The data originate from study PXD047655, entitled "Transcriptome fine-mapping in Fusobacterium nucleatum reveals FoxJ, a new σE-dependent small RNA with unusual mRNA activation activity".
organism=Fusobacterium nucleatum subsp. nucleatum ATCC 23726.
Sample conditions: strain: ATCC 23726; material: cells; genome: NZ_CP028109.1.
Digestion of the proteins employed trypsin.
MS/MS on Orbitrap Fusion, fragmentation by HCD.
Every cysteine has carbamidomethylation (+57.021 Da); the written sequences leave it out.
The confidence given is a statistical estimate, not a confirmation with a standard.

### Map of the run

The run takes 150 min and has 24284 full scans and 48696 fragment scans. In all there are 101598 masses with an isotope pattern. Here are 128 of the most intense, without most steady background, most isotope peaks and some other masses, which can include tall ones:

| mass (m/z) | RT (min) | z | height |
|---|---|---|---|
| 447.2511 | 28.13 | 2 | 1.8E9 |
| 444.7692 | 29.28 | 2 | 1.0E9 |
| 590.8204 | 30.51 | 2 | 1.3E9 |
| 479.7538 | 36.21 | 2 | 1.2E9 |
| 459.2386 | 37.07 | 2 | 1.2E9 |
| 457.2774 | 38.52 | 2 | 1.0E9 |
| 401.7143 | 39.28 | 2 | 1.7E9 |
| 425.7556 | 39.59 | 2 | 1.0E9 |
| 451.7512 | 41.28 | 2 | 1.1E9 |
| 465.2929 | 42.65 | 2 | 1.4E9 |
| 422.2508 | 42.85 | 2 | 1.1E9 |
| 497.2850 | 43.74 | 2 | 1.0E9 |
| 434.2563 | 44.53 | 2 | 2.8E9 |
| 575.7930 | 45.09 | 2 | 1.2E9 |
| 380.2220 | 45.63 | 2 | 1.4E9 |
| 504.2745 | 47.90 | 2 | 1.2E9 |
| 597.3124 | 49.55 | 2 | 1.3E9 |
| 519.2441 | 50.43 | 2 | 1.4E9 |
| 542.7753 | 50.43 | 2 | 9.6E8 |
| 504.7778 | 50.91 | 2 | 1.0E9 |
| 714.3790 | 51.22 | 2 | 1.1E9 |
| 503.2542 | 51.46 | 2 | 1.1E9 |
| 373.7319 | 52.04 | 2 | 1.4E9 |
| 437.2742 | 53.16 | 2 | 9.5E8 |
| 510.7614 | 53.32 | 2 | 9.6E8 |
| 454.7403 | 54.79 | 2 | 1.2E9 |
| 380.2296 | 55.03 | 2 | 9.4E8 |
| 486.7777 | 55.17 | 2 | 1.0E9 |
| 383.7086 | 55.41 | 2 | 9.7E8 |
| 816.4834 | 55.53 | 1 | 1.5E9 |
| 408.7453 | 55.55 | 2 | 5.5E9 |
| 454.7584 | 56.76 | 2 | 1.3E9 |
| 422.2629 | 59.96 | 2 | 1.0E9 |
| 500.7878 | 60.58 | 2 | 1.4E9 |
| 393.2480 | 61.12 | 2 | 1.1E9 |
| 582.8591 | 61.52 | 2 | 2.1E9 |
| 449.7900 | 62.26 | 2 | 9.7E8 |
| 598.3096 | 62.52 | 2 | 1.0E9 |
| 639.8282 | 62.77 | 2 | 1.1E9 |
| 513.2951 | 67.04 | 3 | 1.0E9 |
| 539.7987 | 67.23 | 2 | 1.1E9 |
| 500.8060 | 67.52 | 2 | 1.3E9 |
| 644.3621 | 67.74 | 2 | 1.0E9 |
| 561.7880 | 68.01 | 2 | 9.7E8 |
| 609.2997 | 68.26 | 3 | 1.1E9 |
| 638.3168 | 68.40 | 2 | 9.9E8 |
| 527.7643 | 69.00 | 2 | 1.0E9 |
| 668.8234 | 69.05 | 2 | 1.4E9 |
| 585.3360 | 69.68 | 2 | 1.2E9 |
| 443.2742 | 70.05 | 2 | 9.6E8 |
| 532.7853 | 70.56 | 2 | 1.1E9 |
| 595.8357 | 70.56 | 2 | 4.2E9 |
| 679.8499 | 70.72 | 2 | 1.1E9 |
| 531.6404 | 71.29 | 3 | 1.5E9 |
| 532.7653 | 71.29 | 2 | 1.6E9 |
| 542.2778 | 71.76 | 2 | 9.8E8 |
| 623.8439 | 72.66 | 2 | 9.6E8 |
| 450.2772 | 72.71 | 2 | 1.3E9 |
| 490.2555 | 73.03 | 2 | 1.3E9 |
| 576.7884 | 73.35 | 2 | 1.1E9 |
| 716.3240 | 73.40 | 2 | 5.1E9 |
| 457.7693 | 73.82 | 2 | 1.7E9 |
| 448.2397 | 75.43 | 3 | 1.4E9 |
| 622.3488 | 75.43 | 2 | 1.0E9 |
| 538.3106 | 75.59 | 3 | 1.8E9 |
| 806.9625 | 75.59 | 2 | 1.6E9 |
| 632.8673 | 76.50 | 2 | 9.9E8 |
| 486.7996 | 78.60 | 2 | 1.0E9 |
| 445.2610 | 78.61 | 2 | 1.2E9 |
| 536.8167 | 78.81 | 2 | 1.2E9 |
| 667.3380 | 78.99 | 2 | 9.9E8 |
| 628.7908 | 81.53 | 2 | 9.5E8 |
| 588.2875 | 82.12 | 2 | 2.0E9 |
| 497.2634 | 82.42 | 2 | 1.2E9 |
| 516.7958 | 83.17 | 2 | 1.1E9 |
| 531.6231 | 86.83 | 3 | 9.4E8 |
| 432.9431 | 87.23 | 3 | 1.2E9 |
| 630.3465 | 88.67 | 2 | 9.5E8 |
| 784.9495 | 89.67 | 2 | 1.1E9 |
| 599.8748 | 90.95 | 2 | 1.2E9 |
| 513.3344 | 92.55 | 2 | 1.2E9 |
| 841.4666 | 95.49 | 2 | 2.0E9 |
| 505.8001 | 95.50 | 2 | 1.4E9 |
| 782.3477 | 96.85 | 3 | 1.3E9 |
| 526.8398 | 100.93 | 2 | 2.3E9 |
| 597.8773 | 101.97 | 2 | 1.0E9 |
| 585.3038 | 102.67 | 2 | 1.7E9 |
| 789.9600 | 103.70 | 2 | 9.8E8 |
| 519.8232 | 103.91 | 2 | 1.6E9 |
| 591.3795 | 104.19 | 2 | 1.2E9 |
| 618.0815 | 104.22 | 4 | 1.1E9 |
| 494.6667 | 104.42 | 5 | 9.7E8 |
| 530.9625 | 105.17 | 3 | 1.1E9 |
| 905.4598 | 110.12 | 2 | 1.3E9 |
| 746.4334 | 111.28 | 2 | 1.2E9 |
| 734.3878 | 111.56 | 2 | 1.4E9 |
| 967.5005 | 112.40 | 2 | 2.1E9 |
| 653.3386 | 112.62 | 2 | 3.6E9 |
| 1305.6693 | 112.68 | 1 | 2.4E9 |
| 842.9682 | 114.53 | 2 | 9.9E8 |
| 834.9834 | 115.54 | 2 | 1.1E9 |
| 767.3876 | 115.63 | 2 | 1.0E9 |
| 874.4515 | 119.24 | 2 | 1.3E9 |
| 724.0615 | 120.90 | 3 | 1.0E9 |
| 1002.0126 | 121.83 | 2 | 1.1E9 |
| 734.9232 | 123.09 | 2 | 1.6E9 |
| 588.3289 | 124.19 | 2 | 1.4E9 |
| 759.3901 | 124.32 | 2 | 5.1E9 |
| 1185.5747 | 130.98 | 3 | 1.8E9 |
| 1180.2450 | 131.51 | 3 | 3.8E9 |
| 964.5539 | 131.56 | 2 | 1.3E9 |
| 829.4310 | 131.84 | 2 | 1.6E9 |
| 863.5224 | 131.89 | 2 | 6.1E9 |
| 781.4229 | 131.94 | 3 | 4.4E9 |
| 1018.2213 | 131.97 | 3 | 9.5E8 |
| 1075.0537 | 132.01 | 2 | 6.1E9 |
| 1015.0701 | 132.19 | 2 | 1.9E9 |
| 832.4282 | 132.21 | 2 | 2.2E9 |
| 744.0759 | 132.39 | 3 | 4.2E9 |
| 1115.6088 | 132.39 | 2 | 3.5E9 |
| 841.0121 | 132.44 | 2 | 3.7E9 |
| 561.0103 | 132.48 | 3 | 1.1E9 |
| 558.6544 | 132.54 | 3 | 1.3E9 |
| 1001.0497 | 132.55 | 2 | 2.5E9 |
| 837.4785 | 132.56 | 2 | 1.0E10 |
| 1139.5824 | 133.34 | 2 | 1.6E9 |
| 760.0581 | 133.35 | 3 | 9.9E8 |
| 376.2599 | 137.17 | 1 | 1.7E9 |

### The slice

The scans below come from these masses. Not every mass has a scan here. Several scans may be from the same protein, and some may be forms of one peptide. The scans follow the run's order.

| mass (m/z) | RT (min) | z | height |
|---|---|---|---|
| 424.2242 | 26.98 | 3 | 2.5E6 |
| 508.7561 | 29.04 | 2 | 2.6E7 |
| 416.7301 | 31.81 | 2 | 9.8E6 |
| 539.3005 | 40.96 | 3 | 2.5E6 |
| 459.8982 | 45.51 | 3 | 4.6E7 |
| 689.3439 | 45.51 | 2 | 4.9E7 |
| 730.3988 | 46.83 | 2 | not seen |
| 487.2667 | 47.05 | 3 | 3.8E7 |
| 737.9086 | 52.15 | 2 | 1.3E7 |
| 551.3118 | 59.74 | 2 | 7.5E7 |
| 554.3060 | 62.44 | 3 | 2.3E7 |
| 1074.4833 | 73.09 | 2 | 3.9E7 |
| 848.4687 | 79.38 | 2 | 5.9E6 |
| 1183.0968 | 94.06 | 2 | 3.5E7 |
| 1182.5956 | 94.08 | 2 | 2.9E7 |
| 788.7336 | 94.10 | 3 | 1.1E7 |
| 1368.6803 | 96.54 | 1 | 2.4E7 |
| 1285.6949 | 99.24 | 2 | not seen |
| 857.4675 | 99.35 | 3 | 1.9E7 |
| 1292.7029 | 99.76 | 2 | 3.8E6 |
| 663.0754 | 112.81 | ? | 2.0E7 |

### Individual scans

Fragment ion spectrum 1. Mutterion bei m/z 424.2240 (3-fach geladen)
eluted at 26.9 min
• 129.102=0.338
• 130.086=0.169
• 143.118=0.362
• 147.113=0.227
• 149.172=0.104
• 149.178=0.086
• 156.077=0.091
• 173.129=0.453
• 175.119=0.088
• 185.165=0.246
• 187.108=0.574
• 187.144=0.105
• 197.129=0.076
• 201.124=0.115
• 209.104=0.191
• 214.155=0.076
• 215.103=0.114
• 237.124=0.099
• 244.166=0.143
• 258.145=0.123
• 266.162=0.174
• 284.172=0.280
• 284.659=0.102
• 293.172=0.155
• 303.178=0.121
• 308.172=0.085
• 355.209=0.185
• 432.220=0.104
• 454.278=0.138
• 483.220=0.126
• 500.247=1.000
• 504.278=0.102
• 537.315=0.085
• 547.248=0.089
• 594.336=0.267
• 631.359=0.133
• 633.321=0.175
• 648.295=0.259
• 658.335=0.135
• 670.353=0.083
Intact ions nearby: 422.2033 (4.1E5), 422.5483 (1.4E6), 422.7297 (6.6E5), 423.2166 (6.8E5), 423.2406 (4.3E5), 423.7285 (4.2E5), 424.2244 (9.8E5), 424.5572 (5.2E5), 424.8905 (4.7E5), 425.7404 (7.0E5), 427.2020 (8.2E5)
Putative peptide: AK[Methyl]DGNIGM[Oxidation]VAHK, probability 85%
Protein: Autotransporter beta-domain protein (HMPREF0397_1283, D5RDJ8)
Fragment assignments:
y1	147.113
y2	284.172
y3	355.209
y4	454.278
y6	658.335
b2	214.155
b5	500.247
b7	670.353
y1-18	129.102
y1-17	130.086
y2-18	266.162
y5-64	537.315
y6-64	594.336
b2-17	197.129
b5-17	483.220
int VAH	308.172

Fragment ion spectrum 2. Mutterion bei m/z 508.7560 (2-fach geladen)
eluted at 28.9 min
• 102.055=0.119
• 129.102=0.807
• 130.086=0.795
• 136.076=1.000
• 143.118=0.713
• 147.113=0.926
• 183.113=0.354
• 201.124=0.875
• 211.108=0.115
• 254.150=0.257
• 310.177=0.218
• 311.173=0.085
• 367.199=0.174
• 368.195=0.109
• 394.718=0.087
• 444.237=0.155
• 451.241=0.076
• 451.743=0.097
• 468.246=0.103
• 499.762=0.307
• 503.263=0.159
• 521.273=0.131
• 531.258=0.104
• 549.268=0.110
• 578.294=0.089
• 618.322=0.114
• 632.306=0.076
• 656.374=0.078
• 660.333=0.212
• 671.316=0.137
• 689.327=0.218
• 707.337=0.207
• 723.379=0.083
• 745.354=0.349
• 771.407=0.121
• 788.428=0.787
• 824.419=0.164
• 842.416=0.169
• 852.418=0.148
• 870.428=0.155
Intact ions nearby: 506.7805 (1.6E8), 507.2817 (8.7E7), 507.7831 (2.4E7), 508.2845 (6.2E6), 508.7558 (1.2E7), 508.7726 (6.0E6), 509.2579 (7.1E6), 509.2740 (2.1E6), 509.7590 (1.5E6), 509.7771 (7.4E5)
Putative peptide: EK[Methyl]GGYTGYK, probability 90%
Protein: Autotransporter beta-domain protein (HMPREF0397_1283, D5RDJ8)
Fragment assignments:
y1	147.113
y2	310.177
y3	367.199
y4	468.246
y7	745.354
y8^2	444.237
b5	549.268
b7	707.337
y1-18	129.102
y1-17	130.086
b2-18	254.150
b3-18	311.173
b4-18	368.195
b5-18	531.258
b6-18	632.306
b7-18	689.327
a1	102.055
a5	521.273
immonium Y	136.076

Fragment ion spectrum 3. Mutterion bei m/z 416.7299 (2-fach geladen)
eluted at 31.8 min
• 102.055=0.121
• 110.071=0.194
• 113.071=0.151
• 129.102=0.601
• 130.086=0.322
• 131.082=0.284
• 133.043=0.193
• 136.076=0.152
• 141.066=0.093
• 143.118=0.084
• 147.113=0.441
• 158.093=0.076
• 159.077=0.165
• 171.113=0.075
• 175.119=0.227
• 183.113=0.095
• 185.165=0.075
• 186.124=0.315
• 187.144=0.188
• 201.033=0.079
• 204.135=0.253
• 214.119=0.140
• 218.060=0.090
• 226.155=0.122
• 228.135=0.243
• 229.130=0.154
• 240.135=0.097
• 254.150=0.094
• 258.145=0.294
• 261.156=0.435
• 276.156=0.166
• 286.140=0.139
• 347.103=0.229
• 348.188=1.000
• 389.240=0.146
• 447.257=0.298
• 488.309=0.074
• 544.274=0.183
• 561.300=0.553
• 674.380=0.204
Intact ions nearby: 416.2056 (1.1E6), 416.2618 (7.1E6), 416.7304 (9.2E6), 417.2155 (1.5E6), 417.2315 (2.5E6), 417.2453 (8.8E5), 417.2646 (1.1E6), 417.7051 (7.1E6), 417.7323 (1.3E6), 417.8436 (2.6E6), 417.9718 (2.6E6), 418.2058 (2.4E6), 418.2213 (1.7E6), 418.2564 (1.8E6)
Putative peptide: GTINVSGGK, probability 99%
Protein: Autotransporter beta-domain protein (HMPREF0397_1283, D5RDJ8)
Fragment assignments:
y1	147.113
y2	204.135
y3	261.156
y4	348.188
y5	447.257
y6	561.300
y7	674.380
b2	159.077
y1-18	129.102
y1-17	130.086
y2-18	186.124
y6-17	544.274
b2-18	141.066
b3-18	254.150
a2	131.082
int NV	214.119
int IN	228.135

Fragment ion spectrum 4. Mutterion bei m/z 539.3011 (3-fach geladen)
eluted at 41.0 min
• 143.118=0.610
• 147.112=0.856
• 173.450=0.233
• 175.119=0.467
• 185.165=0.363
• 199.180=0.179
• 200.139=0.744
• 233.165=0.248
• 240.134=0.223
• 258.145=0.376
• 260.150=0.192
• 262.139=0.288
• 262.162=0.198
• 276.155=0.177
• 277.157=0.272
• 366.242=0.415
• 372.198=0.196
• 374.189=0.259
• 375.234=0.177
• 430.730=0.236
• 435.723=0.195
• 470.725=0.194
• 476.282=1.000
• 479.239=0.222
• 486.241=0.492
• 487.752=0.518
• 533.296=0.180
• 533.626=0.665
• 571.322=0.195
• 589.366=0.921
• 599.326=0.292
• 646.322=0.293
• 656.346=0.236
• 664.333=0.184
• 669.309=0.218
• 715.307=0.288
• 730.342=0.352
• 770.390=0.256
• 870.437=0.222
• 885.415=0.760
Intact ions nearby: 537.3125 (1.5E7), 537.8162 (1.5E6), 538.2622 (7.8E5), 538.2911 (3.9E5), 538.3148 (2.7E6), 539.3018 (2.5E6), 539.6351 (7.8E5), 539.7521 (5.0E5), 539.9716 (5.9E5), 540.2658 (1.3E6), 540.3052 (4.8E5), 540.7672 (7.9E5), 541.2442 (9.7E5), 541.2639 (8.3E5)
Putative peptide: RSQNLGNDK[Methyl]ITVTR, probability 90%
Protein: Autotransporter beta-domain protein (HMPREF0397_1283, D5RDJ8)
Fragment assignments:
y1	175.119
y3	375.234
y4	476.282
y5	589.366
y6^2	366.242
b3	372.198
b4	486.241
b5	599.326
b6	656.346
b7	770.390
b8	885.415
parent-18^3	533.296
parent-17^3	533.626
int DK[Methyl]	258.145

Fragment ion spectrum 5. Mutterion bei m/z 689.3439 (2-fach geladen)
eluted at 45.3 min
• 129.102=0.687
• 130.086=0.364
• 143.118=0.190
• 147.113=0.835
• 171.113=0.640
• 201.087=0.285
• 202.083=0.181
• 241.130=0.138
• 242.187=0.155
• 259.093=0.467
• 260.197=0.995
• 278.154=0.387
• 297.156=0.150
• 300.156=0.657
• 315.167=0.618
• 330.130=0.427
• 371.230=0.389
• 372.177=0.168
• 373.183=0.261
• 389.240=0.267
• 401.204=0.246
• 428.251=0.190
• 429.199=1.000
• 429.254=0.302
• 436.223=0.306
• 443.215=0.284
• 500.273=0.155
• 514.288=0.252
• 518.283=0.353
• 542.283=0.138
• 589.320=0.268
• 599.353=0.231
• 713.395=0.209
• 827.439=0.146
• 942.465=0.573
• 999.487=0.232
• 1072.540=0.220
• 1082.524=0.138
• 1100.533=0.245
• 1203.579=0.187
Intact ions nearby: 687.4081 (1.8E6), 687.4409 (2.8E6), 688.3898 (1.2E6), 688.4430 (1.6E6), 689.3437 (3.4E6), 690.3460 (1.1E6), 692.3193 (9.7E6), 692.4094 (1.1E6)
Putative peptide: TRDILNNDGTMK, probability 99%
Protein: Autotransporter beta-domain protein (HMPREF0397_1283, D5RDJ8)
Fragment assignments:
y1	147.113
y2	278.154
y4	436.223
b3	373.183
b5	599.353
b6	713.395
b7	827.439
b8	942.465
b9	999.487
b10	1100.533
y1-18	129.102
y1-17	130.086
b2-17	241.130
b10-18	1082.524
a10	1072.540

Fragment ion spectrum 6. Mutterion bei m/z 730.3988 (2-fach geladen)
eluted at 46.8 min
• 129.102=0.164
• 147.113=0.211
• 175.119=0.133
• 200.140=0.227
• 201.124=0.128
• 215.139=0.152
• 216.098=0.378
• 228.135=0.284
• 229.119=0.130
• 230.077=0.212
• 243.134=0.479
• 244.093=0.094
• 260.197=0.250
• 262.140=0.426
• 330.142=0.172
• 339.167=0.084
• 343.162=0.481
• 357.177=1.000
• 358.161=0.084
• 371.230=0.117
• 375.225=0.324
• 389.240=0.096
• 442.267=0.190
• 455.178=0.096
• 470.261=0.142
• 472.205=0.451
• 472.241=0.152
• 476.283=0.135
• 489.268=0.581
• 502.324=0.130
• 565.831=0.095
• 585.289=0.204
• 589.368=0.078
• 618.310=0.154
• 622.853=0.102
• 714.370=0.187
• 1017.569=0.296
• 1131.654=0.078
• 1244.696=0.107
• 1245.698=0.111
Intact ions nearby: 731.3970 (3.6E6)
Putative peptide: unknown

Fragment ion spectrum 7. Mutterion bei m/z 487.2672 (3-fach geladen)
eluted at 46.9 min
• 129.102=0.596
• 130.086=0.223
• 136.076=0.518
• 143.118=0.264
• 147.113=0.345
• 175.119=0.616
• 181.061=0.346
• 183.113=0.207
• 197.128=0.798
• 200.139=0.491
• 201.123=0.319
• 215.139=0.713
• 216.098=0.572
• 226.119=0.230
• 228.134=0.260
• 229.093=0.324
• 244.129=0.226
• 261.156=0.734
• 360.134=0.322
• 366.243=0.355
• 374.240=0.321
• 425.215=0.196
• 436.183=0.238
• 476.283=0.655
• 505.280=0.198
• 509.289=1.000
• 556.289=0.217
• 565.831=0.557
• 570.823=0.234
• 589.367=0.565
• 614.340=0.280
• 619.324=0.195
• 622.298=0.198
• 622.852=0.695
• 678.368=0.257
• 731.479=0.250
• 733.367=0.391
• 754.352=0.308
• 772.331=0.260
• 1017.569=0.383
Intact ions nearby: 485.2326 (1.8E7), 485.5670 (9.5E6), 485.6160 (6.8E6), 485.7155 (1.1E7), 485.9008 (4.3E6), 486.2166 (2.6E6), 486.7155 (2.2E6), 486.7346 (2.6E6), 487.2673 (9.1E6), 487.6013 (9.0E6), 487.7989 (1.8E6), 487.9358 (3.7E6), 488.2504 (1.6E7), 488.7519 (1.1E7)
Relative to scan 4, the neutral mass is about 156.10 Da lighter. Shared peaks include that scan's y1, y4, y5 and y6^2. Shifted by that mass: scan 4's b3 to 216.098 (b2 here).
Putative peptide: SQNLGNDK[Methyl]ITVTR, probability 90%
Protein: Autotransporter beta-domain protein (HMPREF0397_1283, D5RDJ8)
Fragment assignments:
y1	175.119
y4	476.283
y5	589.367
y6	731.479
y6^2	366.243
y9	1017.569
y9^2	509.289
y10^2	565.831
y11^2	622.852
b2	216.098
y11-17^2	614.340
y12-17^2	678.368
b4-18	425.215
int TV-18	183.113
int IT-18	197.128
int NL-28	200.139
int TV	201.123
int IT	215.139
int NL	228.134

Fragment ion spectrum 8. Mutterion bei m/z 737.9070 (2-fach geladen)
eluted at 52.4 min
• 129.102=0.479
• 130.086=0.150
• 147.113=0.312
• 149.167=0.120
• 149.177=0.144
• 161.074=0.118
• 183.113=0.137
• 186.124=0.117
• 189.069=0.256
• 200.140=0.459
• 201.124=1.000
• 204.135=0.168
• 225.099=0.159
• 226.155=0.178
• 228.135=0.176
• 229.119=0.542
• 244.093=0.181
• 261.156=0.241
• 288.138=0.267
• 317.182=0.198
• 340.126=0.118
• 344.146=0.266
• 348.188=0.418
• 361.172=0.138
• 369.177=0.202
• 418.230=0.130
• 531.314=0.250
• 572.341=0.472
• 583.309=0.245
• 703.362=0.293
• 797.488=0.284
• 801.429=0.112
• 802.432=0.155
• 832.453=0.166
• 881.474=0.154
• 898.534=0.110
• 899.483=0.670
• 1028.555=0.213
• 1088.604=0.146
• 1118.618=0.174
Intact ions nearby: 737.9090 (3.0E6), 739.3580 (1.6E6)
Relative to scan 3, the neutral mass is about 642.35 Da heavier. Shared peaks include scan 3's y1, y2, y3 and y4. Shifted by that mass: scan 3's b2 to 801.429 (b8 here).
Putative peptide: GMVVNK[Methyl]GTINVSGGK, probability 90%
Protein: Autotransporter beta-domain protein (HMPREF0397_1283, D5RDJ8)
Fragment assignments:
y1	147.113
y2	204.135
y3	261.156
y4	348.188
y9	832.453
y11	1088.604
b2	189.069
b3	288.138
b8	801.429
b10	1028.555
y1-18	129.102
y1-17	130.086
y2-18	186.124
a2	161.074

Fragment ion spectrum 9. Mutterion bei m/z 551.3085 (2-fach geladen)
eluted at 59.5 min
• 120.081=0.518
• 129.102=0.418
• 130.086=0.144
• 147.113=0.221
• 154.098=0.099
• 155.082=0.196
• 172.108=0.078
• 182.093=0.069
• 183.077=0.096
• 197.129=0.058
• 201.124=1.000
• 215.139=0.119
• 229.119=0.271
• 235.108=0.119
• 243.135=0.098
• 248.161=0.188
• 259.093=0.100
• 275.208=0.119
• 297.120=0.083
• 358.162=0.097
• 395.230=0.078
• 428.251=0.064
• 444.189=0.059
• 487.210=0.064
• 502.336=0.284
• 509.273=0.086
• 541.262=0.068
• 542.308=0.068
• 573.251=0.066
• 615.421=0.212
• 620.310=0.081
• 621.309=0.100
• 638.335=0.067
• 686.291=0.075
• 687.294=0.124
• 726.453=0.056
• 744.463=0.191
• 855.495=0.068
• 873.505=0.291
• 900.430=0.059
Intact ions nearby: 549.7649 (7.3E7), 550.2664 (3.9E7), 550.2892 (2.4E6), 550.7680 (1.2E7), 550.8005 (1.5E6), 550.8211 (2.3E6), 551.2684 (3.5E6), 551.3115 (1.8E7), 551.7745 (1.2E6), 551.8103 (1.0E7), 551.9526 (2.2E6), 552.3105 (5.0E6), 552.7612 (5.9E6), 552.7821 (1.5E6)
Putative peptide: DLEEIGGLKK, probability 90%
Protein: Autotransporter beta-domain protein (HMPREF0397_1283, D5RDJ8)
Fragment assignments:
y1	147.113
y2	275.208
y5	502.336
y6	615.421
y7	744.463
y8	873.505
b2	229.119
b3	358.162
b4	487.210
y1-18	129.102
y1-17	130.086
y7-18	726.453
y8-18	855.495
y8-18^2	428.251
a2	201.124
parent-18^2	542.308
int LE-28	215.139
int LE	243.135
int EE	259.093

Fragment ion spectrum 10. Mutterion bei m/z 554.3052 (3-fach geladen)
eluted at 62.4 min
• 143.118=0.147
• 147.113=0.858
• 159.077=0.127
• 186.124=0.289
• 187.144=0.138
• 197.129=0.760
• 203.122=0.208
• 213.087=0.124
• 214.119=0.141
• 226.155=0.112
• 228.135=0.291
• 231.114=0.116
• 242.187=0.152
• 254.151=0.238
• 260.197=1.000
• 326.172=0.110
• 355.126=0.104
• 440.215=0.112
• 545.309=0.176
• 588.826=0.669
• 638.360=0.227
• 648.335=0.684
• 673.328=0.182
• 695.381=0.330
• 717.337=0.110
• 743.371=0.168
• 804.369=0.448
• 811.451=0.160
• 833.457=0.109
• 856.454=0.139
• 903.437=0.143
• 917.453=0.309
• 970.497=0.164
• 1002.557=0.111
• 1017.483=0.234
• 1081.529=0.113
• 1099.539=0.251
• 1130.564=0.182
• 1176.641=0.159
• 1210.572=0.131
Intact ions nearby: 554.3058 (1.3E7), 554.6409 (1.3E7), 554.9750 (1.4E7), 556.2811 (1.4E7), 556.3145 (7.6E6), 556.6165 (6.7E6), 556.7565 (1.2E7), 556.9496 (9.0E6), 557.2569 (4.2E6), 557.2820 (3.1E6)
Relative to scan 3, the neutral mass is about 828.45 Da heavier. Recurring here: that scan's b2 and y1. Shifted by that mass: scan 3's y4 to 1176.641 (y12 here).
Putative peptide: GTINVSGGK[Methyl]GNTGMILK, probability 85%
Protein: Autotransporter beta-domain protein (HMPREF0397_1283, D5RDJ8)
Fragment assignments:
y1	147.113
y2	260.197
y3^2	187.144
y8	833.457
y11^2	545.309
y12	1176.641
y12^2	588.826
y13^2	638.360
y14^2	695.381
b2	159.077
y2-18	242.187
b3-18	254.151

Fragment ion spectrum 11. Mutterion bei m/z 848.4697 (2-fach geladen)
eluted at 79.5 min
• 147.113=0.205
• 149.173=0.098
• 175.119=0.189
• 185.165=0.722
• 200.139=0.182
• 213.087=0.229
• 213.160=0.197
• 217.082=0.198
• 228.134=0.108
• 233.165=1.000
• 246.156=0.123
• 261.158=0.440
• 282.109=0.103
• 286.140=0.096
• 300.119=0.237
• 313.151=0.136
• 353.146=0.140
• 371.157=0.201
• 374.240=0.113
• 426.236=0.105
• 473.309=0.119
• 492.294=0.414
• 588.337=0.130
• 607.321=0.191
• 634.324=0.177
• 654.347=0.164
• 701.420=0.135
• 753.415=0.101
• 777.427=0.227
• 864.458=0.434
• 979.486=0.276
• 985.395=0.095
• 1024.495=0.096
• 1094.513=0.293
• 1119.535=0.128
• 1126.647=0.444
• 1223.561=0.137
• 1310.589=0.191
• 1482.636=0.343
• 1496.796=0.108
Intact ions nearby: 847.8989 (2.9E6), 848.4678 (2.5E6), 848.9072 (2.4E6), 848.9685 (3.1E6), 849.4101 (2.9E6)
Putative peptide: AKPDSAPNTIIDVINK, probability 99%
Protein: Autotransporter beta-domain protein (HMPREF0397_1283, D5RDJ8)
Fragment assignments:
y1	147.113
y2	261.158
y3	374.240
y4	473.309
y5	588.337
y6	701.420
y10	1126.647
y14	1496.796
b2	200.139
int PDS-18	282.109
int PDS	300.119
int PNT	313.151
int PDSA	371.157
int PNTI	426.236
int PNTIID	654.347

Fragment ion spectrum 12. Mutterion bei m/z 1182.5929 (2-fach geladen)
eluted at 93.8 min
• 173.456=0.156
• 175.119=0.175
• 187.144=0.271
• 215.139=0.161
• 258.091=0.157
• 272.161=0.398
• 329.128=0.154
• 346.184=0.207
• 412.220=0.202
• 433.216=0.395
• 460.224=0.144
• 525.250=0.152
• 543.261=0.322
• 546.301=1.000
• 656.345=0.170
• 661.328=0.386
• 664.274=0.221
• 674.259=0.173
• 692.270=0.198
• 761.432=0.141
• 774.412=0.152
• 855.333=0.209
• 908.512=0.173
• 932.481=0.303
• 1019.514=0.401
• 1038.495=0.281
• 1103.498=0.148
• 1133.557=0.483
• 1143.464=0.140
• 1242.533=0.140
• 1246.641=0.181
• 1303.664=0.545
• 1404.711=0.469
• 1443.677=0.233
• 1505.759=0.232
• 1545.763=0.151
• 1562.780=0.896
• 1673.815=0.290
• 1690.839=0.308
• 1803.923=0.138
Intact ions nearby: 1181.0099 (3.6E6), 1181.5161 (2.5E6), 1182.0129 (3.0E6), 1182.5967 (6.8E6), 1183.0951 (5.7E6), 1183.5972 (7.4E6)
Putative peptide: TIGMSALQGTTGLNSGTIDLSGNR, probability 99%
Protein: Autotransporter beta-domain protein (HMPREF0397_1283, D5RDJ8)
Fragment assignments:
y1	175.119
y3	346.184
y4	433.216
y5	546.301
y6	661.328
y7	774.412
y9	932.481
y10	1019.514
y11	1133.557
y12	1246.641
y13	1303.664
y14	1404.711
y15	1505.759
y16	1562.780
y17	1690.839
y18	1803.923
b2	215.139
b3	272.161
y16-17	1545.763
y17-17	1673.815
b6-18	543.261
b7-18	656.345
a2	187.144

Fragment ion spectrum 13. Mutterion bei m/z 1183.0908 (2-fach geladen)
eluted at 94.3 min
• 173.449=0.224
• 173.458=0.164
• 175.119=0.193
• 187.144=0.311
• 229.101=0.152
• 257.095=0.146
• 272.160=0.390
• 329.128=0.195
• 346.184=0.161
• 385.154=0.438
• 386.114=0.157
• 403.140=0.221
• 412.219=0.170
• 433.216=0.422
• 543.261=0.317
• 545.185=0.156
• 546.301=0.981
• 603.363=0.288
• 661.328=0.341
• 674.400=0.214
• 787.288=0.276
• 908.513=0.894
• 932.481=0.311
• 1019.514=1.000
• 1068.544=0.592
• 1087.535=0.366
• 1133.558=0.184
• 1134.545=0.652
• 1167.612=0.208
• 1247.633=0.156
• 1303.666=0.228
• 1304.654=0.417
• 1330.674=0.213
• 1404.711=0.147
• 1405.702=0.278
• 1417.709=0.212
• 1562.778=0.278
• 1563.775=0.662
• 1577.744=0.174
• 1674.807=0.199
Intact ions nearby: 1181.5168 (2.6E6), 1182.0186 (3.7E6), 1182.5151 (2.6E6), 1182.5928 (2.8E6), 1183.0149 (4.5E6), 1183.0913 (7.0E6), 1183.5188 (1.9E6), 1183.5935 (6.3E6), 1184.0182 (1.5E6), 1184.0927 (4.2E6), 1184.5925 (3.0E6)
Relative to scan 12, this peptide measures about 1.00 Da heavier. Shared peaks include that scan's b3, y1, y3, y4, y5, y6, y9 and y10. Moved by the same mass: scan 12's y11 to 1134.545, y12 to 1247.633, y13 to 1304.654, y14 to 1405.702, y16 to 1563.775.
Putative peptide: TIGMSALQGTTGLN[Deamidated]SGTIDLSGNR, probability 98%
Protein: Autotransporter beta-domain protein (HMPREF0397_1283, D5RDJ8)
Fragment assignments:
y1	175.119
y3	346.184
y4	433.216
y5	546.301
y6	661.328
y9	932.481
y10	1019.514
y11	1134.545
y12	1247.633
y13	1304.654
y14	1405.702
y16	1563.775
b3	272.160
y17-17	1674.807
b6-18	543.261
a2	187.144

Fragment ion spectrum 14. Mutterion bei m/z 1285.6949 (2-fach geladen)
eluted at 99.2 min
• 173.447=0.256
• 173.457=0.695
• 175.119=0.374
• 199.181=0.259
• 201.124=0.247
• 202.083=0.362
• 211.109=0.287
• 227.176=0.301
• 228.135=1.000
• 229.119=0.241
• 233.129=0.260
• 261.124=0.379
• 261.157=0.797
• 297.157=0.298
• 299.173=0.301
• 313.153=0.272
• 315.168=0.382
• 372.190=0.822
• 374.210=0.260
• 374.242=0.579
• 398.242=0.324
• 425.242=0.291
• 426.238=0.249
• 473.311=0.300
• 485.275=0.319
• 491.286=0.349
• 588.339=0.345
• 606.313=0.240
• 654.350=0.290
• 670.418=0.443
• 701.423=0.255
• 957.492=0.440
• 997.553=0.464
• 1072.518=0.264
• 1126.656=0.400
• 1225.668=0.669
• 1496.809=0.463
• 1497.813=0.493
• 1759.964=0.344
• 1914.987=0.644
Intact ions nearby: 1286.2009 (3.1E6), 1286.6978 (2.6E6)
Against scan 11, this peptide measures about 874.45 Da heavier. Recurring here: that scan's y2, y3, y4, y5, y6, y10 and y14.
Putative peptide: NSIGIQVYAKPDSAPNTIIDVINK, probability 90%
Protein: Autotransporter beta-domain protein (HMPREF0397_1283, D5RDJ8)
Fragment assignments:
y2	261.157
y3	374.242
y4	473.311
y5	588.339
y6	701.423
y10	1126.656
y14	1496.809
b2	202.083
b3	315.168
b4	372.190
b5	485.275
b3-18	297.157
int GIQ	299.173
int PNT	313.153
int GIQV	398.242
int PNTI	426.238
int PNTIID	654.350
y14 M+1	1497.813

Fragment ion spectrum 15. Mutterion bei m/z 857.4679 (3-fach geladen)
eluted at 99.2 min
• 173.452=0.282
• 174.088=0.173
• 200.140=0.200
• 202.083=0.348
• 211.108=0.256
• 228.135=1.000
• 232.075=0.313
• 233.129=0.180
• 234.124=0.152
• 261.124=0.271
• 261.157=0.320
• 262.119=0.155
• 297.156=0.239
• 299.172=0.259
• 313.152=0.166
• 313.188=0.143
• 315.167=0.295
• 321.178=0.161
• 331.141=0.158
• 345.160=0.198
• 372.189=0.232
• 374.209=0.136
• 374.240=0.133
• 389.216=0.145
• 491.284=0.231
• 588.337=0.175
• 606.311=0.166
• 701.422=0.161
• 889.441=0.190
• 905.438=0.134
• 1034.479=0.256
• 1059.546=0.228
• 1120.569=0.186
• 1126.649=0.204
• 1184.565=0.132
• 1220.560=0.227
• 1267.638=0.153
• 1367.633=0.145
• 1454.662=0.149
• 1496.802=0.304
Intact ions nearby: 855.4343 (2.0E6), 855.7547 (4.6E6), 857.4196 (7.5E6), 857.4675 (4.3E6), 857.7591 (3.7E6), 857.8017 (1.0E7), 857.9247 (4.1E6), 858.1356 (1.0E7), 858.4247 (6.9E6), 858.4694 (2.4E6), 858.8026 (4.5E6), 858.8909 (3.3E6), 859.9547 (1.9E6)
The same neutral mass as scan 14, at another charge and at about the same time. Recurring here: scan 14's b3, b4, y2, y3, y5, y6, y10 and y14.
Putative peptide: NSIGIQVYAKPDSAPNTIIDVINK, probability 90%
Protein: Autotransporter beta-domain protein (HMPREF0397_1283, D5RDJ8)
Fragment assignments:
y2	261.157
y3	374.240
y5	588.337
y6	701.422
y10	1126.649
y14	1496.802
b2	202.083
b3	315.167
b4	372.189
b3-18	297.156
a2	174.088
int GIQ	299.172
int PNT	313.152
Likely interfering peptide: NFSFWEEDINTSAR, 2+, precursor 858.39. Ions: b2 262.119, y8 905.438, y9 1034.479, y10 1220.560, y11 1367.633, y12 1454.662

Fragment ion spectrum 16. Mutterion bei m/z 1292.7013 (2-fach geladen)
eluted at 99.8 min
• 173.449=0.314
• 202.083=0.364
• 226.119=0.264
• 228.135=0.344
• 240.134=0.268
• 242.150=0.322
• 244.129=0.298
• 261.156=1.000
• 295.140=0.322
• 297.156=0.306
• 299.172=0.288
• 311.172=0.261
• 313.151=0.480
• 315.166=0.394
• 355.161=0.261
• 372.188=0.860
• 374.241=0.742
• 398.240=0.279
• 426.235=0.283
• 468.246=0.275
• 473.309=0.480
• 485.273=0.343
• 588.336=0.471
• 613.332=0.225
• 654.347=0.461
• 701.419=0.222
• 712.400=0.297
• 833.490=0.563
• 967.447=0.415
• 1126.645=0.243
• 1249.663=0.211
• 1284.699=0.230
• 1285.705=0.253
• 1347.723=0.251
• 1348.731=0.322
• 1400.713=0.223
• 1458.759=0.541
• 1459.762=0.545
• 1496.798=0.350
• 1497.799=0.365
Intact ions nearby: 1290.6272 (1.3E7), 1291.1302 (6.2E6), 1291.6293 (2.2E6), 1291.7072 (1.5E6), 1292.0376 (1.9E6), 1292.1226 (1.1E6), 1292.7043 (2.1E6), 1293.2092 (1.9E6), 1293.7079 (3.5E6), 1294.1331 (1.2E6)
Against scan 15, this peptide measures about 14.01 Da heavier. Recurring here: scan 15's b3, b4, y2, y3, y5, y6, y10 and y14.
Putative peptide: NSIGIQVYAK[Methyl]PDSAPNTIIDVINK, probability 85%
Protein: Autotransporter beta-domain protein (HMPREF0397_1283, D5RDJ8)
Fragment assignments:
y2	261.156
y3	374.241
y4	473.309
y5	588.336
y6	701.419
y10	1126.645
y14	1496.798
b2	202.083
b3	315.166
b4	372.188
b5	485.273
b6	613.332
b7	712.400
b14	1458.759
y2-17	244.129
b3-18	297.156
b4-17	355.161
b5-17	468.246
int QV	228.135
int IQ	242.150
int PNT-18	295.140
int GIQ	299.172
int PNT	313.151
int GIQV	398.240
int AK[Methyl]PD	426.235
int PNTIID	654.347
b14 M+1	1459.762
y14 M+1	1497.799

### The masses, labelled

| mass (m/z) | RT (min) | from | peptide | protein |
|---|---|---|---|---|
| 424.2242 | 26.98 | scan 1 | AK[Methyl]DGNIGM[Oxidation]VAHK | Autotransporter beta-domain protein (D5RDJ8) |
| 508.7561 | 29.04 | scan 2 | EK[Methyl]GGYTGYK | Autotransporter beta-domain protein (D5RDJ8) |
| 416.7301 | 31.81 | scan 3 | GTINVSGGK | Autotransporter beta-domain protein (D5RDJ8) |
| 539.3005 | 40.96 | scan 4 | RSQNLGNDK[Methyl]ITVTR | Autotransporter beta-domain protein (D5RDJ8) |
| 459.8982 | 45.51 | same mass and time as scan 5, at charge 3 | TRDILNNDGTMK | Autotransporter beta-domain protein (D5RDJ8) |
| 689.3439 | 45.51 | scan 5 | TRDILNNDGTMK | Autotransporter beta-domain protein (D5RDJ8) |
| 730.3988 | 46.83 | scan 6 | not assigned | - |
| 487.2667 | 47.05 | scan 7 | SQNLGNDK[Methyl]ITVTR | Autotransporter beta-domain protein (D5RDJ8) |
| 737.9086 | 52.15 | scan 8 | GMVVNK[Methyl]GTINVSGGK | Autotransporter beta-domain protein (D5RDJ8) |
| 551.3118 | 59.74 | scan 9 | DLEEIGGLKK | Autotransporter beta-domain protein (D5RDJ8) |
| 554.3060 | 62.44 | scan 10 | GTINVSGGK[Methyl]GNTGMILK | Autotransporter beta-domain protein (D5RDJ8) |
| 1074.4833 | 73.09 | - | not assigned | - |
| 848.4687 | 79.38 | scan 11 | AKPDSAPNTIIDVINK | Autotransporter beta-domain protein (D5RDJ8) |
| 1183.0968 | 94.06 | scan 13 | TIGMSALQGTTGLN[Deamidated]SGTIDLSGNR | Autotransporter beta-domain protein (D5RDJ8) |
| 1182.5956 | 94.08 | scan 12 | TIGMSALQGTTGLNSGTIDLSGNR | Autotransporter beta-domain protein (D5RDJ8) |
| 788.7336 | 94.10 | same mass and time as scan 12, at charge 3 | TIGMSALQGTTGLNSGTIDLSGNR | Autotransporter beta-domain protein (D5RDJ8) |
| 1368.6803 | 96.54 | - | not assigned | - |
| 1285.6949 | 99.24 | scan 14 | NSIGIQVYAKPDSAPNTIIDVINK | Autotransporter beta-domain protein (D5RDJ8) |
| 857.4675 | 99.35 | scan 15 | NSIGIQVYAKPDSAPNTIIDVINK | Autotransporter beta-domain protein (D5RDJ8) |
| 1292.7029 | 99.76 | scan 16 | NSIGIQVYAK[Methyl]PDSAPNTIIDVINK | Autotransporter beta-domain protein (D5RDJ8) |
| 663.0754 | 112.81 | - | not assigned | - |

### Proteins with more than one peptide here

- Scans 1, 2, 3, 4, 5, 7, 8, 9, 10, 11, 12, 13, 14, 15 and 16: 12 peptides of Autotransporter beta-domain protein (HMPREF0397_1283, D5RDJ8). These scans cover residues 441-450, 468-502, 535-558, 636-658, 715-726 and 774-797 of its 2368 residues.